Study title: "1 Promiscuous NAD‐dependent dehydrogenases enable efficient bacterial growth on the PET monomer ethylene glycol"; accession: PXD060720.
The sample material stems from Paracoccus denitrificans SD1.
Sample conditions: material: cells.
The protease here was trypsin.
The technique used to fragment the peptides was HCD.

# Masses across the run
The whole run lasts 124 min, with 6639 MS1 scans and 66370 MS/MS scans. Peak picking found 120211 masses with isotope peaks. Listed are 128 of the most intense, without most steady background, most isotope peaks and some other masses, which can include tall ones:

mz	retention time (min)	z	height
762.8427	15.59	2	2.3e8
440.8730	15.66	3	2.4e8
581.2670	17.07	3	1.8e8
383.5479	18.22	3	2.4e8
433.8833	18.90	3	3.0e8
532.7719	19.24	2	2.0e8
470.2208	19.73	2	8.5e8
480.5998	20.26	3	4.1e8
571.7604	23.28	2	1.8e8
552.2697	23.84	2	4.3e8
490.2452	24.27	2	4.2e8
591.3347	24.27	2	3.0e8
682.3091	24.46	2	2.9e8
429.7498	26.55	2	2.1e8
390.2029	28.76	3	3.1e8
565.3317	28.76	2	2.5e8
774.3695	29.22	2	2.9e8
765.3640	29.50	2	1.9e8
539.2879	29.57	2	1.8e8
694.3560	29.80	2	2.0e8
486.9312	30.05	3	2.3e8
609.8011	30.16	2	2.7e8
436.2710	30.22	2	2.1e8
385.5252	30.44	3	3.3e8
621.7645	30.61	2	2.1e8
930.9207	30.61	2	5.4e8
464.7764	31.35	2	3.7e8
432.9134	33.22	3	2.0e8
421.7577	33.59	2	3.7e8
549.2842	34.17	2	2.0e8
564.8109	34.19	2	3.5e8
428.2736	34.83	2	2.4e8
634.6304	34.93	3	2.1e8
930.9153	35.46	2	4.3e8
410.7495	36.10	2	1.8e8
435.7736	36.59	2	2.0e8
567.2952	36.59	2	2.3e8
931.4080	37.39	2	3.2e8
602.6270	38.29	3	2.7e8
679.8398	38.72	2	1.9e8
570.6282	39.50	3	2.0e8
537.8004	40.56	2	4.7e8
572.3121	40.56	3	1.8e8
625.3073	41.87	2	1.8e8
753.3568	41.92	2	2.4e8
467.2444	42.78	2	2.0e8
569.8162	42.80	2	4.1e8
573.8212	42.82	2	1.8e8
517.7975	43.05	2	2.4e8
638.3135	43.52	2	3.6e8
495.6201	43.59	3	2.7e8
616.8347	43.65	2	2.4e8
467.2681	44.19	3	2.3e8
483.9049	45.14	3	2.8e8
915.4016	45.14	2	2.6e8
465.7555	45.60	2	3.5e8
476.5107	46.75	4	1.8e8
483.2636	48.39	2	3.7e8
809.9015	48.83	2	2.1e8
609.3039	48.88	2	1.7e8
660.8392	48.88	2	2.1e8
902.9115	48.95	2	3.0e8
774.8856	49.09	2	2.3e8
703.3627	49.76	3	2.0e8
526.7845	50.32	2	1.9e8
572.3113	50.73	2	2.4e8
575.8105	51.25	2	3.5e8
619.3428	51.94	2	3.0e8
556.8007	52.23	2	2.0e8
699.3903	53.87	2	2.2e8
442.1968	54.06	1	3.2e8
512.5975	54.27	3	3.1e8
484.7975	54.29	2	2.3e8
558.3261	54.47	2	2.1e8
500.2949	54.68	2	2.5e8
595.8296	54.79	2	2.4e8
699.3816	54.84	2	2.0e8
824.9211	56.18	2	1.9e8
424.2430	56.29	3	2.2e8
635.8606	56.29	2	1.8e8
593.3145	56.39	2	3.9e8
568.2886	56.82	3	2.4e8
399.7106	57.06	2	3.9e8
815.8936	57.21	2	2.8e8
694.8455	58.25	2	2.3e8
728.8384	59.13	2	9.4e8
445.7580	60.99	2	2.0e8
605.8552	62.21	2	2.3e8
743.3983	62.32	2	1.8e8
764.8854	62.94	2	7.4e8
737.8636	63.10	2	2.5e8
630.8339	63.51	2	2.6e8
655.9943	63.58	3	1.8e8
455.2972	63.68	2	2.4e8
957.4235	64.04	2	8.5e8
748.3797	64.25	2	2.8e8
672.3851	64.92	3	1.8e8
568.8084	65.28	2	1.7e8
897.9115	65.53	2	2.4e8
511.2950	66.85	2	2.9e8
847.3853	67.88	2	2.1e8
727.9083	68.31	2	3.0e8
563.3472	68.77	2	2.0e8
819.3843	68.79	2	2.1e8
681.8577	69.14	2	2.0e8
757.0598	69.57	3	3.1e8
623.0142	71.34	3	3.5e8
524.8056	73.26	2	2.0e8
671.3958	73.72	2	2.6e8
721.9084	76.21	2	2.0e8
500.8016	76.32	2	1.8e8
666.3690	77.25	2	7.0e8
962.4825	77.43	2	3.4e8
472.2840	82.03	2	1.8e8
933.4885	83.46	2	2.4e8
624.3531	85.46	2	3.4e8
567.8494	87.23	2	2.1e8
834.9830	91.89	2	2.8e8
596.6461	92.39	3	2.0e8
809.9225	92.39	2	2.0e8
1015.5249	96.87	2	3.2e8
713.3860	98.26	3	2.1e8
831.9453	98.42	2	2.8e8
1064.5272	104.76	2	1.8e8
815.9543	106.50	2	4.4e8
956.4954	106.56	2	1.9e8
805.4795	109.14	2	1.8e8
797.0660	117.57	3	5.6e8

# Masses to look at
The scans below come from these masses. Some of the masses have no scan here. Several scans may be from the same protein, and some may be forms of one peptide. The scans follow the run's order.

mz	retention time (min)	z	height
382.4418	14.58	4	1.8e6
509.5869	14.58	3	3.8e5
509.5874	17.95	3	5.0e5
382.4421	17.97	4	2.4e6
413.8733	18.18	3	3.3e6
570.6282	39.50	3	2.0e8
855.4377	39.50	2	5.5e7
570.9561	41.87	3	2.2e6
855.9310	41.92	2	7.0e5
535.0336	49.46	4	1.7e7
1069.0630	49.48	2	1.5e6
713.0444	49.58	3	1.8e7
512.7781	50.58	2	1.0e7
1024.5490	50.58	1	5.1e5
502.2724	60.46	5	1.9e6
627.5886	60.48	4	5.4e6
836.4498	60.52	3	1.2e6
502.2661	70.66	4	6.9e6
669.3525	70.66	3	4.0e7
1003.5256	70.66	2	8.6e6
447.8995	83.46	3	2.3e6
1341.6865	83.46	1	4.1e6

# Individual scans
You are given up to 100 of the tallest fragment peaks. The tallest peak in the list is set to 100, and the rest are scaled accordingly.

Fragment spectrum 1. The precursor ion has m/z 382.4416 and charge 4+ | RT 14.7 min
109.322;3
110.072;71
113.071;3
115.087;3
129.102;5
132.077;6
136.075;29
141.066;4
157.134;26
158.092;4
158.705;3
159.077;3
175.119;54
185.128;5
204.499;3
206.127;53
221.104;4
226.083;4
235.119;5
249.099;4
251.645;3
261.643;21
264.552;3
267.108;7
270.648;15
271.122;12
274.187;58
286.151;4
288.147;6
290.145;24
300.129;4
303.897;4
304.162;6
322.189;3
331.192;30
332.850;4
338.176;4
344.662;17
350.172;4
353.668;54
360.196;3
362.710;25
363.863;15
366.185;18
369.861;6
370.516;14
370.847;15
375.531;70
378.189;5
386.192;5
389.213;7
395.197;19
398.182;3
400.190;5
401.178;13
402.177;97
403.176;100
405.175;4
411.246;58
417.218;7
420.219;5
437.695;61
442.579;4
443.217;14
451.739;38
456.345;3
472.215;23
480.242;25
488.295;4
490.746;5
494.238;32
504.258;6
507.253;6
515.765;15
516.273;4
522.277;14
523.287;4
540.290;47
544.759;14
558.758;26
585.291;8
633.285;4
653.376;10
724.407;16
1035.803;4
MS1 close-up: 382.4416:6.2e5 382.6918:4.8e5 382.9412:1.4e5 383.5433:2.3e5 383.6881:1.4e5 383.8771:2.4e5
Peaks accounted for:
y1: 175.119
y2: 274.187
y3: 411.246
y3^2+: 206.127
y4: 540.290
y4^2+: 270.648
y5: 653.376
y6: 724.407
y6^2+: 362.710
y7^2+: 420.219
y9^3+: 375.531
b2: 288.147
b3: 403.176
b5^2+: 344.662
b6^2+: 402.177
b7^2+: 437.695
b8^2+: 494.238
b9^2+: 558.758
y1-NH3: 158.092
y4-H2O: 522.277
y4-H2O^2+: 261.643
b2-NH3: 271.122
precursor-NH3^4+: 378.189
int AI-CO: 157.134
int AI: 185.128
int EH-H2O: 249.099
int EH: 267.108
int ER: 286.151
int RDE: 401.178
int ERDA: 472.215
immonium H: 110.072
Putative peptide: MRDERDAIEHVR
Reliability: confident

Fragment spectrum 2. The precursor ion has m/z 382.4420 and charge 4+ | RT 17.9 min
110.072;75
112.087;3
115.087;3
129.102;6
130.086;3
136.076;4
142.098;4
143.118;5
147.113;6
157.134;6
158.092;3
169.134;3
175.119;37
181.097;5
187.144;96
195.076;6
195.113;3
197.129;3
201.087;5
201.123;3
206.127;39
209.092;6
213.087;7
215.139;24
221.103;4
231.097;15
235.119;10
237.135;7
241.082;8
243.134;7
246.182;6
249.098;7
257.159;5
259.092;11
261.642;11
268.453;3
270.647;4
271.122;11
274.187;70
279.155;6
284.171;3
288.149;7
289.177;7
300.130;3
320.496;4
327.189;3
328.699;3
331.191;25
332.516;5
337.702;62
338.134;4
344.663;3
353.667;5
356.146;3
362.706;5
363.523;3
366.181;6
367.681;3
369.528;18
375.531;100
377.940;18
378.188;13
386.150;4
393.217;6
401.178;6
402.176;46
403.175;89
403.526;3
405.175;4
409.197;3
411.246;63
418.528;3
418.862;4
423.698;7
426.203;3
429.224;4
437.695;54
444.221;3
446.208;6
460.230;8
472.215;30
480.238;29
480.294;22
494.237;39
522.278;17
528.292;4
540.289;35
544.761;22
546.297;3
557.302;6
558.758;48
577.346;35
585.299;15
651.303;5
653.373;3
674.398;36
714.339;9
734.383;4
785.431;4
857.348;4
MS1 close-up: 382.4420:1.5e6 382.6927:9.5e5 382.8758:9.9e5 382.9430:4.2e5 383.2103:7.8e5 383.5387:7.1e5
The same precursor as scan 1, but 3 min later. Recurring here: that scan's y2, y3, y3^2+, y4, y4^2+, y5, y6^2+ and y9^3+.
Peaks accounted for:
y1: 175.119
y2: 274.187
y3: 411.246
y3^2+: 206.127
y4: 540.289
y4^2+: 270.647
y5: 653.373
y5^2+: 327.189
y6^2+: 362.706
y8^3+: 332.516
y9^3+: 375.531
b2: 288.149
b3: 403.175
b5^2+: 344.663
b6^2+: 402.176
b6^3+: 268.453
b7^2+: 437.695
b8^2+: 494.237
b9^2+: 558.758
b10^3+: 418.528
y1-NH3: 158.092
y2-NH3: 257.159
y4-H2O: 522.278
y4-H2O^2+: 261.642
b2-NH3: 271.122
b3-NH3: 386.150
b7-NH3: 857.348
precursor-H2O^4+: 377.940
precursor-NH3^4+: 378.188
int IE-CO: 215.139
int HV: 237.135
int IE: 243.134
int RDE: 401.178
int ERDA: 472.215
immonium H: 110.072
immonium R-NH3: 112.087
b10^3+ 13C: 418.862
Putative peptide: MRDERDAIEHVR
Reliability: confident

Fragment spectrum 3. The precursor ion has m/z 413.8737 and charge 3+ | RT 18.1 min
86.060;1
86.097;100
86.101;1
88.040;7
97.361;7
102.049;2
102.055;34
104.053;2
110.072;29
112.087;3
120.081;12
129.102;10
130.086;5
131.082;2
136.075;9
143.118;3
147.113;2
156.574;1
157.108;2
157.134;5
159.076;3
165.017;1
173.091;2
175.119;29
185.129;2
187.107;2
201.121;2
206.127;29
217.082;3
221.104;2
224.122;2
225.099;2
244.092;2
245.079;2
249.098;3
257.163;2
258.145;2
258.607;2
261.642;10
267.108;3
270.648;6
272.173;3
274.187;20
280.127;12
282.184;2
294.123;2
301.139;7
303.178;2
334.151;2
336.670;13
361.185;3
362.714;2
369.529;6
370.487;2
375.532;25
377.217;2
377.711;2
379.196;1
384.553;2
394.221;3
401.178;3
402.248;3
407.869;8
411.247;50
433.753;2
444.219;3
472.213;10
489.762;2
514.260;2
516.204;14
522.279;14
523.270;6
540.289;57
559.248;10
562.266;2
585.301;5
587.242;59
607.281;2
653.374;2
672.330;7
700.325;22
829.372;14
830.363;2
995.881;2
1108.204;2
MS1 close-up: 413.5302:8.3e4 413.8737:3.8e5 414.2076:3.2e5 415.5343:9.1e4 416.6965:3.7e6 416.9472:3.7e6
Against scan 1, this peptide measures about 287.14 Da lighter. The peaks in common include scan 1's y1, y2, y3, y3^2+, y4, y4^2+, y5 and y9^3+. Shifted by that mass, divided by the ion's charge: that scan's b6^2+ to 258.607 (b4^2+ here), b7^2+ to 294.123 (b5^2+ here).
Peaks accounted for:
y1: 175.119
y2: 274.187
y3: 411.247
y3^2+: 206.127
y4: 540.289
y4^2+: 270.648
y5: 653.374
y9^3+: 375.532
b2: 245.079
b3: 401.178
b4: 516.204
b4^2+: 258.607
b5: 587.242
b5^2+: 294.123
b6: 700.325
b7: 829.372
y1-H2O: 157.108
y2-NH3: 257.163
y3-NH3: 394.221
y4-H2O: 522.279
y4-H2O^2+: 261.642
y8-NH3^2+: 489.762
a1: 88.040
a2: 217.082
a5: 559.248
a6: 672.330
precursor-H2O^3+: 407.869
int AI-CO: 157.134
int AI: 185.129
int EH-H2O: 249.098
int EH: 267.108
int ERDA: 472.213
immonium L/I: 86.097
immonium E: 102.055
immonium H: 110.072
immonium R-NH3: 112.087
Putative peptide: DERDAIEHVR
Reliability: confident

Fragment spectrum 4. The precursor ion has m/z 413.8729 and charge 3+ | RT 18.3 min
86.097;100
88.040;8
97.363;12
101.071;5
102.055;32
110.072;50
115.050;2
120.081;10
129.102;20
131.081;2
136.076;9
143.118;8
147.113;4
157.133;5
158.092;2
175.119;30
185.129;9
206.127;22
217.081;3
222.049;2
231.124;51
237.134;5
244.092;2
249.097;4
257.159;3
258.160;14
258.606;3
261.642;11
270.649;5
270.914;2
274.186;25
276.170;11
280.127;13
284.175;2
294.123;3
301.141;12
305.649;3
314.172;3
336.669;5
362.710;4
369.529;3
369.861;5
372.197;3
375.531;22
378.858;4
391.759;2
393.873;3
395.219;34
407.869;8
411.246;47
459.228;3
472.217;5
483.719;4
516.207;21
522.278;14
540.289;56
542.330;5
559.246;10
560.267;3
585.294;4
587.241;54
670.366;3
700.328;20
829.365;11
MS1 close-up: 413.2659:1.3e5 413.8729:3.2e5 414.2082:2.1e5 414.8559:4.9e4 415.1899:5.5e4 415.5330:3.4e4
The same precursor as scan 3 and at about the same time. Recurring here: scan 3's b7, y1, y2, y3, y3^2+, y4, y4^2+ and y9^3+.
Peaks accounted for:
y1: 175.119
y2: 274.186
y3: 411.246
y3^2+: 206.127
y4: 540.289
y4^2+: 270.649
y6^2+: 362.710
y9^3+: 375.531
b4: 516.207
b4^2+: 258.606
b5: 587.241
b5^2+: 294.123
b6: 700.328
b7: 829.365
b8^2+: 483.719
y1-NH3: 158.092
y2-NH3: 257.159
y4-H2O: 522.278
y4-H2O^2+: 261.642
a1: 88.040
a2: 217.081
a5: 559.246
precursor-H2O^3+: 407.869
int AI-CO: 157.133
int AI: 185.129
int HV: 237.134
int AIE: 314.172
int ERDA: 472.217
immonium L/I: 86.097
immonium E: 102.055
immonium H: 110.072
Putative peptide: DERDAIEHVR
Reliability: confident

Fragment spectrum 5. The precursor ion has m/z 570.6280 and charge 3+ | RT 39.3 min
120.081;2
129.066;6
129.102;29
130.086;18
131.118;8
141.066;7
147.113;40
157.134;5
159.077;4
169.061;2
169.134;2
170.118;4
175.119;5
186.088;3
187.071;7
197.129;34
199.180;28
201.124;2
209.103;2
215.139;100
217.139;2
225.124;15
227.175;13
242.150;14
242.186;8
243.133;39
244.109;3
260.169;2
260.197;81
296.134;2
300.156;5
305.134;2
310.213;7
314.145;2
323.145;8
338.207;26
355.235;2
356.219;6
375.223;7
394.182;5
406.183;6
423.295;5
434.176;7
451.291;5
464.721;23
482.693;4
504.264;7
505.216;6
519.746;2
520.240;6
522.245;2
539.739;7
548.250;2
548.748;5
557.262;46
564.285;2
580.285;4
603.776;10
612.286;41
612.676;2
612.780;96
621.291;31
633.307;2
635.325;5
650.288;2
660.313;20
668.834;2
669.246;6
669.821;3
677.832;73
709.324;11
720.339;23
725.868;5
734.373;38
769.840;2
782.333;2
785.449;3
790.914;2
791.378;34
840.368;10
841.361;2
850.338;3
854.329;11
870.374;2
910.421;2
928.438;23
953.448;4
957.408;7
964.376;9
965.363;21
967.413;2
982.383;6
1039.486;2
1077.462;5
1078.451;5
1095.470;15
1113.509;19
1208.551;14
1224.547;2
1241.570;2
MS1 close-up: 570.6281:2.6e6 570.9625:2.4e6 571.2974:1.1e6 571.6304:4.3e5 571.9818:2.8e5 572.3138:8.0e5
Peaks accounted for:
y1: 147.113
y2: 260.197
y3: 375.223
y4: 504.264
y5: 633.307
y6: 720.339
y7: 791.378
y8: 928.438
y8^2+: 464.721
y10: 1113.509
y10^2+: 557.262
y11: 1241.570
y11^2+: 621.291
y12^2+: 677.832
y13^2+: 734.373
y14^2+: 790.914
b2: 243.133
b3: 356.219
y1-H2O: 129.102
y1-NH3: 130.086
y2-H2O: 242.186
y8-H2O: 910.421
y9-H2O^2+: 519.746
y9-NH3^2+: 520.240
y10-NH3^2+: 548.748
y11-NH3: 1224.547
y11-H2O^2+: 612.286
y11-NH3^2+: 612.780
y12-H2O^2+: 668.834
y13-NH3^2+: 725.868
b2-H2O: 225.124
b3-H2O: 338.207
b4-H2O: 451.291
a2: 215.139
int AS-H2O: 141.066
int AS: 159.077
int QG: 186.088
int LL-CO: 199.180
int HA: 209.103
int LL: 227.175
int LQ: 242.150
int HAS: 296.134
int QGQ: 314.145
int GQH: 323.145
int LLQ: 355.235
int GQHA: 394.182
Putative peptide: ELLLQGQHASEEDLK
Reliability: confident

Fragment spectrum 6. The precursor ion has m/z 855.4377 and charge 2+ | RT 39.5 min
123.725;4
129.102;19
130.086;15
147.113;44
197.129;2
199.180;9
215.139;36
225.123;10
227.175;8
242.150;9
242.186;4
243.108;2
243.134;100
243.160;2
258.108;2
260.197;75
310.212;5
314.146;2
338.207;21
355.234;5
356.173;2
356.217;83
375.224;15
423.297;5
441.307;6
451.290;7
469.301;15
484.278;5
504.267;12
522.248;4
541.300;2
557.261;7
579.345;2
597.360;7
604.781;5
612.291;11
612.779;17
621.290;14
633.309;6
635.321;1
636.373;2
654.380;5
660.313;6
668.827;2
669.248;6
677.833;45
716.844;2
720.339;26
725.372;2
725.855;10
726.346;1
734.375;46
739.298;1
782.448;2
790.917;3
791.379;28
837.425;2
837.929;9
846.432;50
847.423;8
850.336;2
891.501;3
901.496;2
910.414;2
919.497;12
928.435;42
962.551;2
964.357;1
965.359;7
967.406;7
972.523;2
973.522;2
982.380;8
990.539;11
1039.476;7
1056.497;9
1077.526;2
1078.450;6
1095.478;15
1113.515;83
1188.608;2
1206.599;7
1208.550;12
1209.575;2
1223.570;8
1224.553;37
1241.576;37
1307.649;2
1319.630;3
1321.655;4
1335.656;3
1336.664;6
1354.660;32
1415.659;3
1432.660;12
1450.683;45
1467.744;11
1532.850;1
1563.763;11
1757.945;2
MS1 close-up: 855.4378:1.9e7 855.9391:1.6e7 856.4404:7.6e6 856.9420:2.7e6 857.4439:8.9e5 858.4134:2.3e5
Same neutral mass as scan 5, at another charge and at about the same time. The peaks in common include scan 5's y8, y10, y10^2+, y11, y11^2+, y12^2+, y13^2+ and y14^2+.
Peaks accounted for:
y1: 147.113
y2: 260.197
y3: 375.224
y4: 504.267
y5: 633.309
y6: 720.339
y7: 791.379
y8: 928.435
y9: 1056.497
y10: 1113.515
y10^2+: 557.261
y11: 1241.576
y11^2+: 621.290
y12: 1354.660
y12^2+: 677.833
y13: 1467.744
y13^2+: 734.375
y14^2+: 790.917
b2: 243.134
b3: 356.217
b4: 469.301
b5: 597.360
b6: 654.380
b7: 782.448
b8: 919.497
b9: 990.539
b11: 1206.599
b12: 1335.656
b13: 1450.683
b14: 1563.763
y1-H2O: 129.102
y1-NH3: 130.086
y2-H2O: 242.186
y9-NH3: 1039.476
y11-H2O: 1223.570
y11-NH3: 1224.553
y11-H2O^2+: 612.291
y11-NH3^2+: 612.779
y12-H2O^2+: 668.827
y13-H2O^2+: 725.372
b2-H2O: 225.123
b3-H2O: 338.207
b4-H2O: 451.290
b5-H2O: 579.345
b6-H2O: 636.373
b8-H2O: 901.496
b9-H2O: 972.523
b11-H2O: 1188.608
b13-H2O: 1432.660
b13-H2O^2+: 716.844
a2: 215.139
a4: 441.307
a8: 891.501
precursor-H2O^2+: 846.432
int LL-CO: 199.180
int LL: 227.175
int LQ: 242.150
int QGQ: 314.146
int LLQ: 355.234
b9-H2O 13C: 973.522
Putative peptide: ELLLQGQHASEEDLK
Reliability: confident

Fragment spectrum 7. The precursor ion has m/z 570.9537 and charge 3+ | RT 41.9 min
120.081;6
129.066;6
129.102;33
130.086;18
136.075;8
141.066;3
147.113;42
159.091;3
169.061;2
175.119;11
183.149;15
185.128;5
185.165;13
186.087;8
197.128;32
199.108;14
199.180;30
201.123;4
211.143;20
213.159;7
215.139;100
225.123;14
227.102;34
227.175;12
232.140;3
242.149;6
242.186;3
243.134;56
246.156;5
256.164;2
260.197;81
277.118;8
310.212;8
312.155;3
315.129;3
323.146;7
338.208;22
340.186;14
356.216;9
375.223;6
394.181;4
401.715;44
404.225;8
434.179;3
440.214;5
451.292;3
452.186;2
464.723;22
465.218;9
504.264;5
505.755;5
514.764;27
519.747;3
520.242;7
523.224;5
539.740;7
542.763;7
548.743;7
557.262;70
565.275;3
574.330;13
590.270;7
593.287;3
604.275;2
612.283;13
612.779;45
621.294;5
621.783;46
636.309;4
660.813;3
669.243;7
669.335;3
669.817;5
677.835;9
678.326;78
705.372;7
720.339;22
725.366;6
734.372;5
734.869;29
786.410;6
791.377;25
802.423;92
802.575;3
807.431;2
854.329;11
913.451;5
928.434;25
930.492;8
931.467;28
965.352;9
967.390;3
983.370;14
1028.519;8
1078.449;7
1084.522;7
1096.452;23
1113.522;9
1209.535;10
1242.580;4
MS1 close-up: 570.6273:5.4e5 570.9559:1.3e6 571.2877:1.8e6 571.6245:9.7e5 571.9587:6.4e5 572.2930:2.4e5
Relative to scan 5, the neutral mass is about 0.98 Da heavier. The peaks in common include that scan's y3, y4, y6, y7, y8, y8^2+, y10 and y10^2+. Moved by the same mass, divided by the ion's charge: scan 5's y11^2+ to 621.783, y12^2+ to 678.326, y13^2+ to 734.869.
Peaks accounted for:
y1: 147.113
y2: 260.197
y3: 375.223
y4: 504.264
y6: 720.339
y7: 791.377
y8: 928.434
y8^2+: 464.723
y10: 1113.522
y10^2+: 557.262
y11^2+: 621.783
y12^2+: 678.326
y13^2+: 734.869
b2: 243.134
b3: 356.216
y1-H2O: 129.102
y1-NH3: 130.086
y2-H2O: 242.186
y9-H2O^2+: 519.747
y9-NH3^2+: 520.242
y10-NH3^2+: 548.743
y11-H2O^2+: 612.779
y12-NH3^2+: 669.817
b2-H2O: 225.123
b3-H2O: 338.208
b4-H2O: 451.292
a2: 215.139
precursor-NH3^3+: 565.275
int GQ: 186.087
int LL-CO: 199.180
int LL: 227.175
int Q(deam)GQ: 315.129
int GQH: 323.146
int GQHA: 394.181
int Q(deam)GQH: 452.186
Putative peptide: ELLLQ(deam)GQHASEEDLK
Reliability: confident

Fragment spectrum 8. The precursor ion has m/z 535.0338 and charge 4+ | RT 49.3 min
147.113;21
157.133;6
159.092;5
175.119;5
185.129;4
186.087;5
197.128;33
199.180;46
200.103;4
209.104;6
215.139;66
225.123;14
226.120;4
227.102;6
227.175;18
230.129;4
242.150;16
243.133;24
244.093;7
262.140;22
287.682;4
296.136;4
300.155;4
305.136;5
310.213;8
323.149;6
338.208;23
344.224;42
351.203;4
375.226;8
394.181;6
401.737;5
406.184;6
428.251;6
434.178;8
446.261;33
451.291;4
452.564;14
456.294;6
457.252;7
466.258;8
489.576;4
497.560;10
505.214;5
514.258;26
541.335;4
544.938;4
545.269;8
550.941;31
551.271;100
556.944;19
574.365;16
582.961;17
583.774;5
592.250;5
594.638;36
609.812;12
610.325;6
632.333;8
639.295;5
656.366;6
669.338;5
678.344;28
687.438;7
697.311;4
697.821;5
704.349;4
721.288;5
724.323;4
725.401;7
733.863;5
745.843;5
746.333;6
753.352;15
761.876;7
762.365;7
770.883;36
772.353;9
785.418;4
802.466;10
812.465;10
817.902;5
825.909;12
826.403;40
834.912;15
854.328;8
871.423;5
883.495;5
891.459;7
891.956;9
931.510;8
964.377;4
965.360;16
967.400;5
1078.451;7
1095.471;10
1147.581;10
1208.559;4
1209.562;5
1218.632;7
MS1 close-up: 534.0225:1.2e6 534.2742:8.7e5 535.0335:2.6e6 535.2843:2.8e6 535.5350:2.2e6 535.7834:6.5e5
Compared with scan 5, this peptide measures about 427.24 Da heavier. Recurring here: that scan's b2 and y1. Shifted by that mass: that scan's y2 to 687.438 (y6 here), y3 to 802.466 (y7 here), y4 to 931.510 (y8 here), y6 to 1147.581 (y10 here), y7 to 1218.632 (y11 here).
Peaks accounted for:
y1: 147.113
y2: 262.140
y3: 375.226
y4: 446.261
y5^2+: 287.682
y6: 687.438
y6^2+: 344.224
y7: 802.466
y7^2+: 401.737
y8: 931.510
y8^2+: 466.258
y10: 1147.581
y11: 1218.632
y11^2+: 609.812
y12^2+: 678.344
y12^3+: 452.564
y14^2+: 770.883
y14^3+: 514.258
y15^2+: 834.912
y15^3+: 556.944
y16^2+: 891.459
y16^3+: 594.638
y17^3+: 632.333
b2: 243.133
y4-H2O: 428.251
y8-H2O^2+: 457.252
y12-H2O^2+: 669.338
y13-NH3^2+: 733.863
y14-H2O^2+: 761.876
y14-NH3^2+: 762.365
y15-H2O^2+: 825.909
y15-NH3^2+: 826.403
b2-H2O: 225.123
b3-H2O: 338.208
b4-H2O: 451.291
a2: 215.139
int AI-CO: 157.133
int AI: 185.129
int QG: 186.087
int LL-CO: 199.180
int HA: 209.104
int LL: 227.175
int LQ: 242.150
int HAS: 296.136
int AID: 300.155
int GQH: 323.149
int GQHA: 394.181
y16^2+ 13C: 891.956
Putative peptide: ELLLQGQHASEEDLKAIDK
Reliability: confident

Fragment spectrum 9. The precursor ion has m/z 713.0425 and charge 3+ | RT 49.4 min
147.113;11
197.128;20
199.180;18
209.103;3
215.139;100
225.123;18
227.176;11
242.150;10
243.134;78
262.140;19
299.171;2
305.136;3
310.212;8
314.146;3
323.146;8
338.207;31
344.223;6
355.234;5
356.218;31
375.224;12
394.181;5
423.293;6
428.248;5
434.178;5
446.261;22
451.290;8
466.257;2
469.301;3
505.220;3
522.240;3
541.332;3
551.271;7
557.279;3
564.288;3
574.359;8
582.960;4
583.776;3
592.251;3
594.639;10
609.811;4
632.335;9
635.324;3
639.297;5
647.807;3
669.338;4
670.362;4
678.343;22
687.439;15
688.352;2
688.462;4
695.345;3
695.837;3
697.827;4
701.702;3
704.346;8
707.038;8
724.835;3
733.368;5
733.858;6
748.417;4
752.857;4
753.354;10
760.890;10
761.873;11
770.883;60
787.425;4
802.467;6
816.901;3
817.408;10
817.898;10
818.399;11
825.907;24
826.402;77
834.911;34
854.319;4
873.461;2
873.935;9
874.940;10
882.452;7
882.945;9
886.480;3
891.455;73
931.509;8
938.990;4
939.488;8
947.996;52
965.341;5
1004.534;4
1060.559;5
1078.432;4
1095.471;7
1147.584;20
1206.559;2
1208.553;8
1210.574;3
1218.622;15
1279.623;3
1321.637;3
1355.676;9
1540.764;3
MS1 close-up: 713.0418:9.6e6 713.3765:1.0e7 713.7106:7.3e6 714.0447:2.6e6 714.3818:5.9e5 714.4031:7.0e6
The same neutral mass as scan 8, in a different charge state and at about the same time. Shared peaks include scan 8's y11, y11^2+, y12^2+, y14^2+, y15^2+, y16^2+, y16^3+ and y17^3+.
Peaks accounted for:
y1: 147.113
y2: 262.140
y3: 375.224
y4: 446.261
y5: 574.359
y6: 687.439
y6^2+: 344.223
y7: 802.467
y8: 931.509
y8^2+: 466.257
y9: 1060.559
y10: 1147.584
y11: 1218.622
y11^2+: 609.811
y12: 1355.676
y12^2+: 678.343
y14: 1540.764
y14^2+: 770.883
y15^2+: 834.911
y16^2+: 891.455
y16^3+: 594.639
y17^2+: 947.996
y17^3+: 632.335
y18^2+: 1004.534
b2: 243.134
b3: 356.218
b4: 469.301
y4-H2O: 428.248
y12-H2O^2+: 669.338
y13-H2O^2+: 733.368
y13-NH3^2+: 733.858
y14-H2O^2+: 761.873
y15-H2O^2+: 825.907
y15-NH3^2+: 826.402
y16-H2O^2+: 882.452
y16-NH3^2+: 882.945
y17-H2O^2+: 938.990
y17-NH3^2+: 939.488
b2-H2O: 225.123
b3-H2O: 338.207
b4-H2O: 451.290
a2: 215.139
precursor-H2O^3+: 707.038
int LL-CO: 199.180
int HA: 209.103
int LL: 227.176
int LQ: 242.150
int LQG: 299.171
int QGQ: 314.146
int GQH: 323.146
int LLQ: 355.234
int GQHA: 394.181
Putative peptide: ELLLQGQHASEEDLKAIDK
Reliability: confident

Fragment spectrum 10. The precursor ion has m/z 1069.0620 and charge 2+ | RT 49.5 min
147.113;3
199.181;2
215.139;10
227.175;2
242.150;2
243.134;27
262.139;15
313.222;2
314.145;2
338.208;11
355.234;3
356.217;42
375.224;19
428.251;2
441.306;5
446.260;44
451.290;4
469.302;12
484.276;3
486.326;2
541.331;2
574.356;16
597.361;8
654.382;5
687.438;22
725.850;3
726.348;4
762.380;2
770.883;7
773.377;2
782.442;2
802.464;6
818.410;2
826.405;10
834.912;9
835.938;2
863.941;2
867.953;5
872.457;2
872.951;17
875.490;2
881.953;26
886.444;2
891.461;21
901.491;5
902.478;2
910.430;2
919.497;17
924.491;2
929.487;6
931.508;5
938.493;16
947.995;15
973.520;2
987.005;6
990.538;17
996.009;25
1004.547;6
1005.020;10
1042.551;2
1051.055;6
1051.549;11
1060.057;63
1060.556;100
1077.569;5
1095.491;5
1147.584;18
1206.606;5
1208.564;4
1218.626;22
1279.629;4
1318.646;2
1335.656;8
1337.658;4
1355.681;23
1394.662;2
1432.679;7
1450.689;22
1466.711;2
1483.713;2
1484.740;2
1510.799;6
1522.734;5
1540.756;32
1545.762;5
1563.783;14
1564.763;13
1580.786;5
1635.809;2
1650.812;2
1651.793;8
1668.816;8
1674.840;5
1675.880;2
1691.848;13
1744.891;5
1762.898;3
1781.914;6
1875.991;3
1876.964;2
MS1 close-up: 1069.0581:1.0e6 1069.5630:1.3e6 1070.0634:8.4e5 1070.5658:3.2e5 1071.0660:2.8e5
Same neutral mass as scan 8, in a different charge state and at about the same time. Shared peaks include that scan's y6, y7, y8, y10, y11, y14^2+, y15^2+ and y16^2+.
Peaks accounted for:
y1: 147.113
y2: 262.139
y3: 375.224
y4: 446.260
y5: 574.356
y6: 687.438
y7: 802.464
y8: 931.508
y9: 1060.556
y10: 1147.584
y11: 1218.626
y12: 1355.681
y14: 1540.756
y14^2+: 770.883
y15: 1668.816
y15^2+: 834.912
y16: 1781.914
y16^2+: 891.461
y17^2+: 947.995
y18^2+: 1004.547
b2: 243.134
b3: 356.217
b4: 469.302
b5: 597.361
b6: 654.382
b7: 782.442
b8: 919.497
b9: 990.538
b10: 1077.569
b11: 1206.606
b12: 1335.656
b13: 1450.689
b13^2+: 725.850
b14: 1563.783
b15: 1691.848
b16: 1762.898
b16^2+: 881.953
b17: 1875.991
b17^2+: 938.493
b18^2+: 996.009
y4-H2O: 428.251
y9-H2O: 1042.551
y12-H2O: 1337.658
y13-NH3: 1466.711
y14-H2O: 1522.734
y15-H2O: 1650.812
y15-NH3: 1651.793
y15-NH3^2+: 826.405
y17-H2O: 1876.964
b3-H2O: 338.208
b4-H2O: 451.290
b8-H2O: 901.491
b8-NH3: 902.478
b9-NH3: 973.520
b13-H2O: 1432.679
b14-H2O: 1545.762
b14-H2O^2+: 773.377
b15-NH3: 1674.840
b16-H2O: 1744.891
b16-H2O^2+: 872.951
b17-H2O^2+: 929.487
b18-H2O^2+: 987.005
a2: 215.139
a4: 441.306
precursor-H2O^2+: 1060.057
int LL-CO: 199.181
int LL: 227.175
int LQ: 242.150
int LKA: 313.222
int QGQ: 314.145
int LLQ: 355.234
b13^2+ 13C: 726.348
Putative peptide: ELLLQGQHASEEDLKAIDK
Reliability: confident

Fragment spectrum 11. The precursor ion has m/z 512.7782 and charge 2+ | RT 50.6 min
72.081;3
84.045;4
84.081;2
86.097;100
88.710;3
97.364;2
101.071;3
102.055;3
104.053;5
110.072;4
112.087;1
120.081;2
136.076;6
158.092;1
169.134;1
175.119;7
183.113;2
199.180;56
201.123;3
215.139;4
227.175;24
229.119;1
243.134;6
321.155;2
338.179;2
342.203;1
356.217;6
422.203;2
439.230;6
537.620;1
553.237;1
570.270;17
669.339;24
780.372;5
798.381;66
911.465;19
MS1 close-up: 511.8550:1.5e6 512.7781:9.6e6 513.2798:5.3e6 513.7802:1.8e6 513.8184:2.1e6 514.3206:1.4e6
Peaks accounted for:
y1: 175.119
y2: 338.179
y3: 439.230
y4: 570.270
y5: 669.339
y6: 798.381
y7: 911.465
b2: 227.175
b3: 356.217
y1-NH3: 158.092
y2-NH3: 321.155
y3-NH3: 422.203
y6-H2O: 780.372
a2: 199.180
int EV-CO: 201.123
int LE-CO: 215.139
int EV: 229.119
int LE: 243.134
int LEV: 342.203
immonium V: 72.081
immonium E-H2O: 84.045
immonium L/I: 86.097
immonium E: 102.055
immonium M: 104.053
immonium R-NH3: 112.087
immonium Y: 136.076
Putative peptide: ILEVMTYR
Reliability: confident

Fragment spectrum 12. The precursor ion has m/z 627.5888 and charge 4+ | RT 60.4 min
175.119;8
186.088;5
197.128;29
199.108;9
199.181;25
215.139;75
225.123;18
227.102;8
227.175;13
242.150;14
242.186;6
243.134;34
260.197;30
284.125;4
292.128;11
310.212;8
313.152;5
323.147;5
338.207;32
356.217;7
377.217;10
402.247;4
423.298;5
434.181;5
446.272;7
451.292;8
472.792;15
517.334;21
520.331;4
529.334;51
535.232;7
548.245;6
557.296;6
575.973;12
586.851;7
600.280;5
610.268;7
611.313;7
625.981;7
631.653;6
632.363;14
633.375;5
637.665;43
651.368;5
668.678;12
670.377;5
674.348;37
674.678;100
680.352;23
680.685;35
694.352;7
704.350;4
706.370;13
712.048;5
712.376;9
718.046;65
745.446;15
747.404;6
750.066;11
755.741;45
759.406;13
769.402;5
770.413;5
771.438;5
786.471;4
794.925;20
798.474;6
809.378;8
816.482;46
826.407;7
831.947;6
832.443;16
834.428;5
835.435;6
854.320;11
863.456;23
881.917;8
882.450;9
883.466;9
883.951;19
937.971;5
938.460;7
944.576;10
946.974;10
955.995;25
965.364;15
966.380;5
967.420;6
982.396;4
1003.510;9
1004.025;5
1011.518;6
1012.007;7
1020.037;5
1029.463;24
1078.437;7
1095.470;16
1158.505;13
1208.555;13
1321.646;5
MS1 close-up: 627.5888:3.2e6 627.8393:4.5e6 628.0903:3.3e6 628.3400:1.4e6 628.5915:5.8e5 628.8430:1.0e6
Compared with scan 10, the neutral mass is about 370.22 Da heavier. Shared peaks include scan 10's b2 and b3. Moved by the same mass: scan 10's y1 to 517.334 (y4 here), y2 to 632.363 (y5 here), y3 to 745.446 (y6 here), y4 to 816.482 (y7 here), y5 to 944.576 (y8 here).
Peaks accounted for:
y2: 260.197
y4: 517.334
y5: 632.363
y6: 745.446
y7: 816.482
y8: 944.576
y8^2+: 472.792
y9^2+: 529.334
y10^2+: 586.851
y11^2+: 651.368
y13^2+: 759.406
y14^2+: 794.925
y15^2+: 863.456
y15^3+: 575.973
y17^2+: 955.995
y17^3+: 637.665
y18^3+: 680.352
y19^3+: 718.046
y20^3+: 755.741
b2: 243.134
b3: 356.217
y2-H2O: 242.186
y7-H2O: 798.474
y9-H2O^2+: 520.331
y18-NH3^2+: 1011.518
b2-H2O: 225.123
b3-H2O: 338.207
b4-H2O: 451.292
a2: 215.139
int QG: 186.088
int LL-CO: 199.181
int LL: 227.175
int LQ: 242.150
int GQH: 323.147
y18^3+ 13C: 680.685
Putative peptide: ELLLQGQHASEEDLKAIDKEIK
Reliability: confident

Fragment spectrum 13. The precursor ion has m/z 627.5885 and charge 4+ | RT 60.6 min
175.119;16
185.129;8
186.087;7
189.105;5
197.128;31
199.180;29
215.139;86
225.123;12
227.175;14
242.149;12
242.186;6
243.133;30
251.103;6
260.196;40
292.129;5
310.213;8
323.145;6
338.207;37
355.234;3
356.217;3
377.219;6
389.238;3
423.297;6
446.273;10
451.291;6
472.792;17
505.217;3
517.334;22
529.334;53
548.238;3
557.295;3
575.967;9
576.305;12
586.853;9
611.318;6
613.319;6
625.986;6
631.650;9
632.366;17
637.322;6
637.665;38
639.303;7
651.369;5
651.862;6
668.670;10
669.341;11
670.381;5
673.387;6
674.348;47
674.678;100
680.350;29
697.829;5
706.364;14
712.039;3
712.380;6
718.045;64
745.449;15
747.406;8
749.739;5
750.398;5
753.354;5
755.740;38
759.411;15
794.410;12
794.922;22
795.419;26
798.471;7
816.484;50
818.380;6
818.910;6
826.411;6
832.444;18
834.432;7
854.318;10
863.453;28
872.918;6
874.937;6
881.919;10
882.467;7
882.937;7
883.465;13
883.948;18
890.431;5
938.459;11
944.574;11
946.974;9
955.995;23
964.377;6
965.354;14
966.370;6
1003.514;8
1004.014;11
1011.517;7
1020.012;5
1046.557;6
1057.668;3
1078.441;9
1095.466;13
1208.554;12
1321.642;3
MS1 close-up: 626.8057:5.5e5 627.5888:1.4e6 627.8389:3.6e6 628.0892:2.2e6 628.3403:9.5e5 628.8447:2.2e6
Same precursor as scan 12 and at about the same time. Recurring here: that scan's y14^2+, y15^2+, y15^3+, y17^2+, y17^3+, y18^3+, y19^3+ and y20^3+.
Peaks accounted for:
y2: 260.196
y3: 389.238
y4: 517.334
y5: 632.366
y6: 745.449
y7: 816.484
y8: 944.574
y8^2+: 472.792
y9: 1057.668
y9^2+: 529.334
y10^2+: 586.853
y11^2+: 651.369
y13^2+: 759.411
y14^2+: 794.922
y15^2+: 863.453
y15^3+: 575.967
y17^2+: 955.995
y17^3+: 637.665
y18^2+: 1020.012
y18^3+: 680.350
y19^3+: 718.045
y20^3+: 755.740
b2: 243.133
b3: 356.217
y2-H2O: 242.186
y7-H2O: 798.471
y13-H2O^2+: 750.398
y18-NH3^2+: 1011.517
b2-H2O: 225.123
b3-H2O: 338.207
b4-H2O: 451.291
a2: 215.139
int AI: 185.129
int QG: 186.087
int LL-CO: 199.180
int LL: 227.175
int LQ: 242.149
int GQH: 323.145
int LLQ: 355.234
y15^3+ 13C: 576.305
y14^2+ 13C: 795.419
Putative peptide: ELLLQGQHASEEDLKAIDKEIK
Reliability: confident

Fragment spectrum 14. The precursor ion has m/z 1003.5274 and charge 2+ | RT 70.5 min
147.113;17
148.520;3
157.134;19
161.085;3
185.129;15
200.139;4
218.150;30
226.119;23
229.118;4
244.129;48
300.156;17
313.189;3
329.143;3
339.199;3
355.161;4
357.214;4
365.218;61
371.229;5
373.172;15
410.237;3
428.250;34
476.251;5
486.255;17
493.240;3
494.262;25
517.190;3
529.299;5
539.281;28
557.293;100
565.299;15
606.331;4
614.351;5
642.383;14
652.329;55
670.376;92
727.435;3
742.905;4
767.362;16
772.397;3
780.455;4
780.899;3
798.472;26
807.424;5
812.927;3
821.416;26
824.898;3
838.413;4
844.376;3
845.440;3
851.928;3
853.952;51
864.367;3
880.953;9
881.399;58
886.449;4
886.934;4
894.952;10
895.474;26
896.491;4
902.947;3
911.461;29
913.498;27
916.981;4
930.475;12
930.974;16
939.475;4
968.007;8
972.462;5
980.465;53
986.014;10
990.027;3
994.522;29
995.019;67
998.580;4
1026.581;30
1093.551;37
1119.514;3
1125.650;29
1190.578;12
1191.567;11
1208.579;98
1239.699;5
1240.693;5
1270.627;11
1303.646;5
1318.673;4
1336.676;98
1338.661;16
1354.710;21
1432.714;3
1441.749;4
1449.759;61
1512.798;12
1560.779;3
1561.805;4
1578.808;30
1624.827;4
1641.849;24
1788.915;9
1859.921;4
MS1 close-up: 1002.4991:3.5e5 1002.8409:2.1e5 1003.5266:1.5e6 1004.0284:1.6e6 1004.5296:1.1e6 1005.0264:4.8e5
Peaks accounted for:
y1: 147.113
y2: 218.150
y3: 365.218
y4: 494.262
y5: 565.299
y6: 652.329
y7: 767.362
y8: 881.399
y9: 980.465
y10: 1093.551
y11: 1208.579
y12: 1336.676
y13: 1449.759
y14: 1578.808
y15^2+: 853.952
y16^2+: 911.461
y17^2+: 968.007
b2: 185.129
b3: 300.156
b4: 428.250
b5: 557.293
b6: 670.376
b7: 798.472
b8: 913.498
b9: 1026.581
b10: 1125.650
b11: 1239.699
b12: 1354.710
b13: 1441.749
b14: 1512.798
b15^2+: 821.416
b16: 1788.915
b16^2+: 894.952
b17: 1859.921
b17^2+: 930.475
y2-H2O: 200.139
y4-H2O: 476.251
y8-NH3: 864.367
y11-H2O: 1190.578
y12-H2O: 1318.673
y14-H2O: 1560.779
y14-H2O^2+: 780.899
y15-NH3^2+: 845.440
y16-NH3^2+: 902.947
b4-H2O: 410.237
b5-H2O: 539.281
b7-H2O: 780.455
b16-NH3^2+: 886.449
a2: 157.134
a5: 529.299
a6: 642.383
precursor-H2O^2+: 994.522
precursor-NH3^2+: 995.019
int ID: 229.118
int DK: 244.129
int VND: 329.143
int DKE-H2O: 355.161
int IDK: 357.214
int KEI: 371.229
int DKE: 373.172
int IDKE: 486.255
b17^2+ 13C: 930.974
b11 13C: 1240.693
Putative peptide: AIDKEIKDIVNDSAEFAK
Reliability: confident

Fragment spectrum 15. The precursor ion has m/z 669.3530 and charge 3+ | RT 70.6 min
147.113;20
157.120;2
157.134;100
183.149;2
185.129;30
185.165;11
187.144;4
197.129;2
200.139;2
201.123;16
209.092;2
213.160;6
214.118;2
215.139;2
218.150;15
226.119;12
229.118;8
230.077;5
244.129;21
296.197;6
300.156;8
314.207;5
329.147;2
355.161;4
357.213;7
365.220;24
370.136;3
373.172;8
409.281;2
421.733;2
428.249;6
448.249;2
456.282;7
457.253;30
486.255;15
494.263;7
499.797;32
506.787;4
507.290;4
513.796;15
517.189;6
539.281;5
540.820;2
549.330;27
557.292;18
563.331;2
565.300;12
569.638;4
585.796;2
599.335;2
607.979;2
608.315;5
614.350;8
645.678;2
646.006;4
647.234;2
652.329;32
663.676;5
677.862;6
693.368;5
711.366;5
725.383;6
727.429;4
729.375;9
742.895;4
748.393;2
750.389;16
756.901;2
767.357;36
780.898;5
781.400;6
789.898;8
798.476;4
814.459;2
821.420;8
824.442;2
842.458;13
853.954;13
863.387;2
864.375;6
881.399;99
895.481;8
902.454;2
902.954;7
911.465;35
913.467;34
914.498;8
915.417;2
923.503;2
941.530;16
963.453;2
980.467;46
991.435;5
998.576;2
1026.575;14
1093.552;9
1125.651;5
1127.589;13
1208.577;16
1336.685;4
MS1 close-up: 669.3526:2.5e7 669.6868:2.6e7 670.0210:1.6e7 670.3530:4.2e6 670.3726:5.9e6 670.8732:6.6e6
Same neutral mass as scan 14, in a different charge state and at about the same time. Recurring here: that scan's y7, y8, y9, y10, y11, y12, y15^2+ and y16^2+.
Peaks accounted for:
y1: 147.113
y2: 218.150
y3: 365.220
y4: 494.263
y5: 565.300
y6: 652.329
y7: 767.357
y8: 881.399
y9: 980.467
y10: 1093.552
y11: 1208.577
y12: 1336.685
y13^2+: 725.383
y14^2+: 789.898
y15^2+: 853.954
y15^3+: 569.638
y16^2+: 911.465
y16^3+: 607.979
y17^3+: 645.678
b2: 185.129
b3: 300.156
b4: 428.249
b5: 557.292
b7: 798.476
b8^2+: 457.253
b9: 1026.575
b9^2+: 513.796
b10: 1125.651
b10^2+: 563.331
b12^2+: 677.862
b14^2+: 756.901
b15^2+: 821.420
y2-H2O: 200.139
y2-NH3: 201.123
y8-H2O: 863.387
y8-NH3: 864.375
y9-NH3: 963.453
y14-H2O^2+: 780.898
y14-NH3^2+: 781.400
y16-H2O^2+: 902.454
y16-NH3^2+: 902.954
b5-H2O: 539.281
b8-H2O: 895.481
b8-H2O^2+: 448.249
b14-NH3^2+: 748.393
a2: 157.134
precursor-NH3^3+: 663.676
int IV-CO: 185.165
int IV: 213.160
int VN: 214.118
int ID: 229.118
int ND: 230.077
int DK: 244.129
int VND: 329.147
int DKE-H2O: 355.161
int IDK: 357.213
int DKE: 373.172
int KDIV: 456.282
int IDKE: 486.255
Putative peptide: AIDKEIKDIVNDSAEFAK
Reliability: confident

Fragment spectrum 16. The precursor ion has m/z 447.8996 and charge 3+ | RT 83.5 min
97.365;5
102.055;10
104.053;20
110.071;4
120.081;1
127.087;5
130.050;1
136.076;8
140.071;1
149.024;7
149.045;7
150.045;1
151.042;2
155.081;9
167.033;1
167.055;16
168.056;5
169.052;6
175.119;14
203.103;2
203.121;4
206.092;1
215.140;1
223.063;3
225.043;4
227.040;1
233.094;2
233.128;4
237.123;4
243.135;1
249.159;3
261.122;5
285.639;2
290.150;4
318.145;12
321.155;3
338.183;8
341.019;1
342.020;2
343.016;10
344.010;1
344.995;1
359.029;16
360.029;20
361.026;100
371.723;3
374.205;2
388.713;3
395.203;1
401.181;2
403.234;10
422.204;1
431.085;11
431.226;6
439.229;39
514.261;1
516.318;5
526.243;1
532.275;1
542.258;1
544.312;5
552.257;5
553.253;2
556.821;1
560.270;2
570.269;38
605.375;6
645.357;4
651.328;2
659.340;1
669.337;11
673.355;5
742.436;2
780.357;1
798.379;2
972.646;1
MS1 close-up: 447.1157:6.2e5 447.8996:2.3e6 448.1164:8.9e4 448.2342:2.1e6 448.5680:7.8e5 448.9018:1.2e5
Against scan 11, the neutral mass is about 317.14 Da heavier. Recurring here: that scan's y1, y2, y3, y4, y5 and y6. Moved by the same mass: scan 11's b2 to 544.312 (b5 here), b3 to 673.355 (b6 here).
Peaks accounted for:
y1: 175.119
y2: 338.183
y3: 439.229
y4: 570.269
y4^2+: 285.639
y5: 669.337
y6: 798.379
b2: 155.081
b3: 318.145
b4: 431.226
b5: 544.312
b6: 673.355
y2-NH3: 321.155
y3-NH3: 422.204
y4-H2O: 552.257
y5-H2O: 651.328
a2: 127.087
a3: 290.150
a4: 403.234
a5: 516.318
a6: 645.357
int PYI: 374.205
immonium E: 102.055
immonium M: 104.053
immonium Y: 136.076
Putative peptide: GPYILEVMTYR
Reliability: confident

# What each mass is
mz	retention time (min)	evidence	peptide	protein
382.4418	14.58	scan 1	MRDERDAIEHVR	pdhA
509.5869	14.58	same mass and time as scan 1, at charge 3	MRDERDAIEHVR	pdhA
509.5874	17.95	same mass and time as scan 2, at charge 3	MRDERDAIEHVR	pdhA
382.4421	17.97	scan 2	MRDERDAIEHVR	pdhA
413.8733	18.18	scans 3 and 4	DERDAIEHVR	pdhA
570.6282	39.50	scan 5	ELLLQGQHASEEDLK	pdhA
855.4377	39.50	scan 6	ELLLQGQHASEEDLK	pdhA
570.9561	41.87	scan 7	ELLLQ(deam)GQHASEEDLK	pdhA
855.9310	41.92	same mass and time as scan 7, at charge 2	ELLLQ(deam)GQHASEEDLK	pdhA
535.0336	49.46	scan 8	ELLLQGQHASEEDLKAIDK	pdhA
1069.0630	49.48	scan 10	ELLLQGQHASEEDLKAIDK	pdhA
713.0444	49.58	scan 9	ELLLQGQHASEEDLKAIDK	pdhA
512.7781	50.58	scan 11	ILEVMTYR	pdhA
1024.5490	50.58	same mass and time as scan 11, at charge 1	ILEVMTYR	pdhA
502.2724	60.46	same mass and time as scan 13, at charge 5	ELLLQGQHASEEDLKAIDKEIK	pdhA
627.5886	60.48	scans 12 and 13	ELLLQGQHASEEDLKAIDKEIK	pdhA
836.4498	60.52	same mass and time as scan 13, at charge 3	ELLLQGQHASEEDLKAIDKEIK	pdhA
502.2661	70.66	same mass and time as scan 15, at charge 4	AIDKEIKDIVNDSAEFAK	pdhA
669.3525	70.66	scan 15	AIDKEIKDIVNDSAEFAK	pdhA
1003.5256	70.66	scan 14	AIDKEIKDIVNDSAEFAK	pdhA
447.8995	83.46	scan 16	GPYILEVMTYR	pdhA
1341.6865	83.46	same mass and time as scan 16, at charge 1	GPYILEVMTYR	pdhA

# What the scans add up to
- Scans 1, 2, 3, 4, 5, 6, 7, 8, 9, 10, 11, 12, 13, 14, 15 and 16: 8 peptides of Pyruvate dehydrogenase E1 component subunit alpha (pdhA, A1B8W4). These scans cover residues 240-250 and 271-315 of its 343 residues.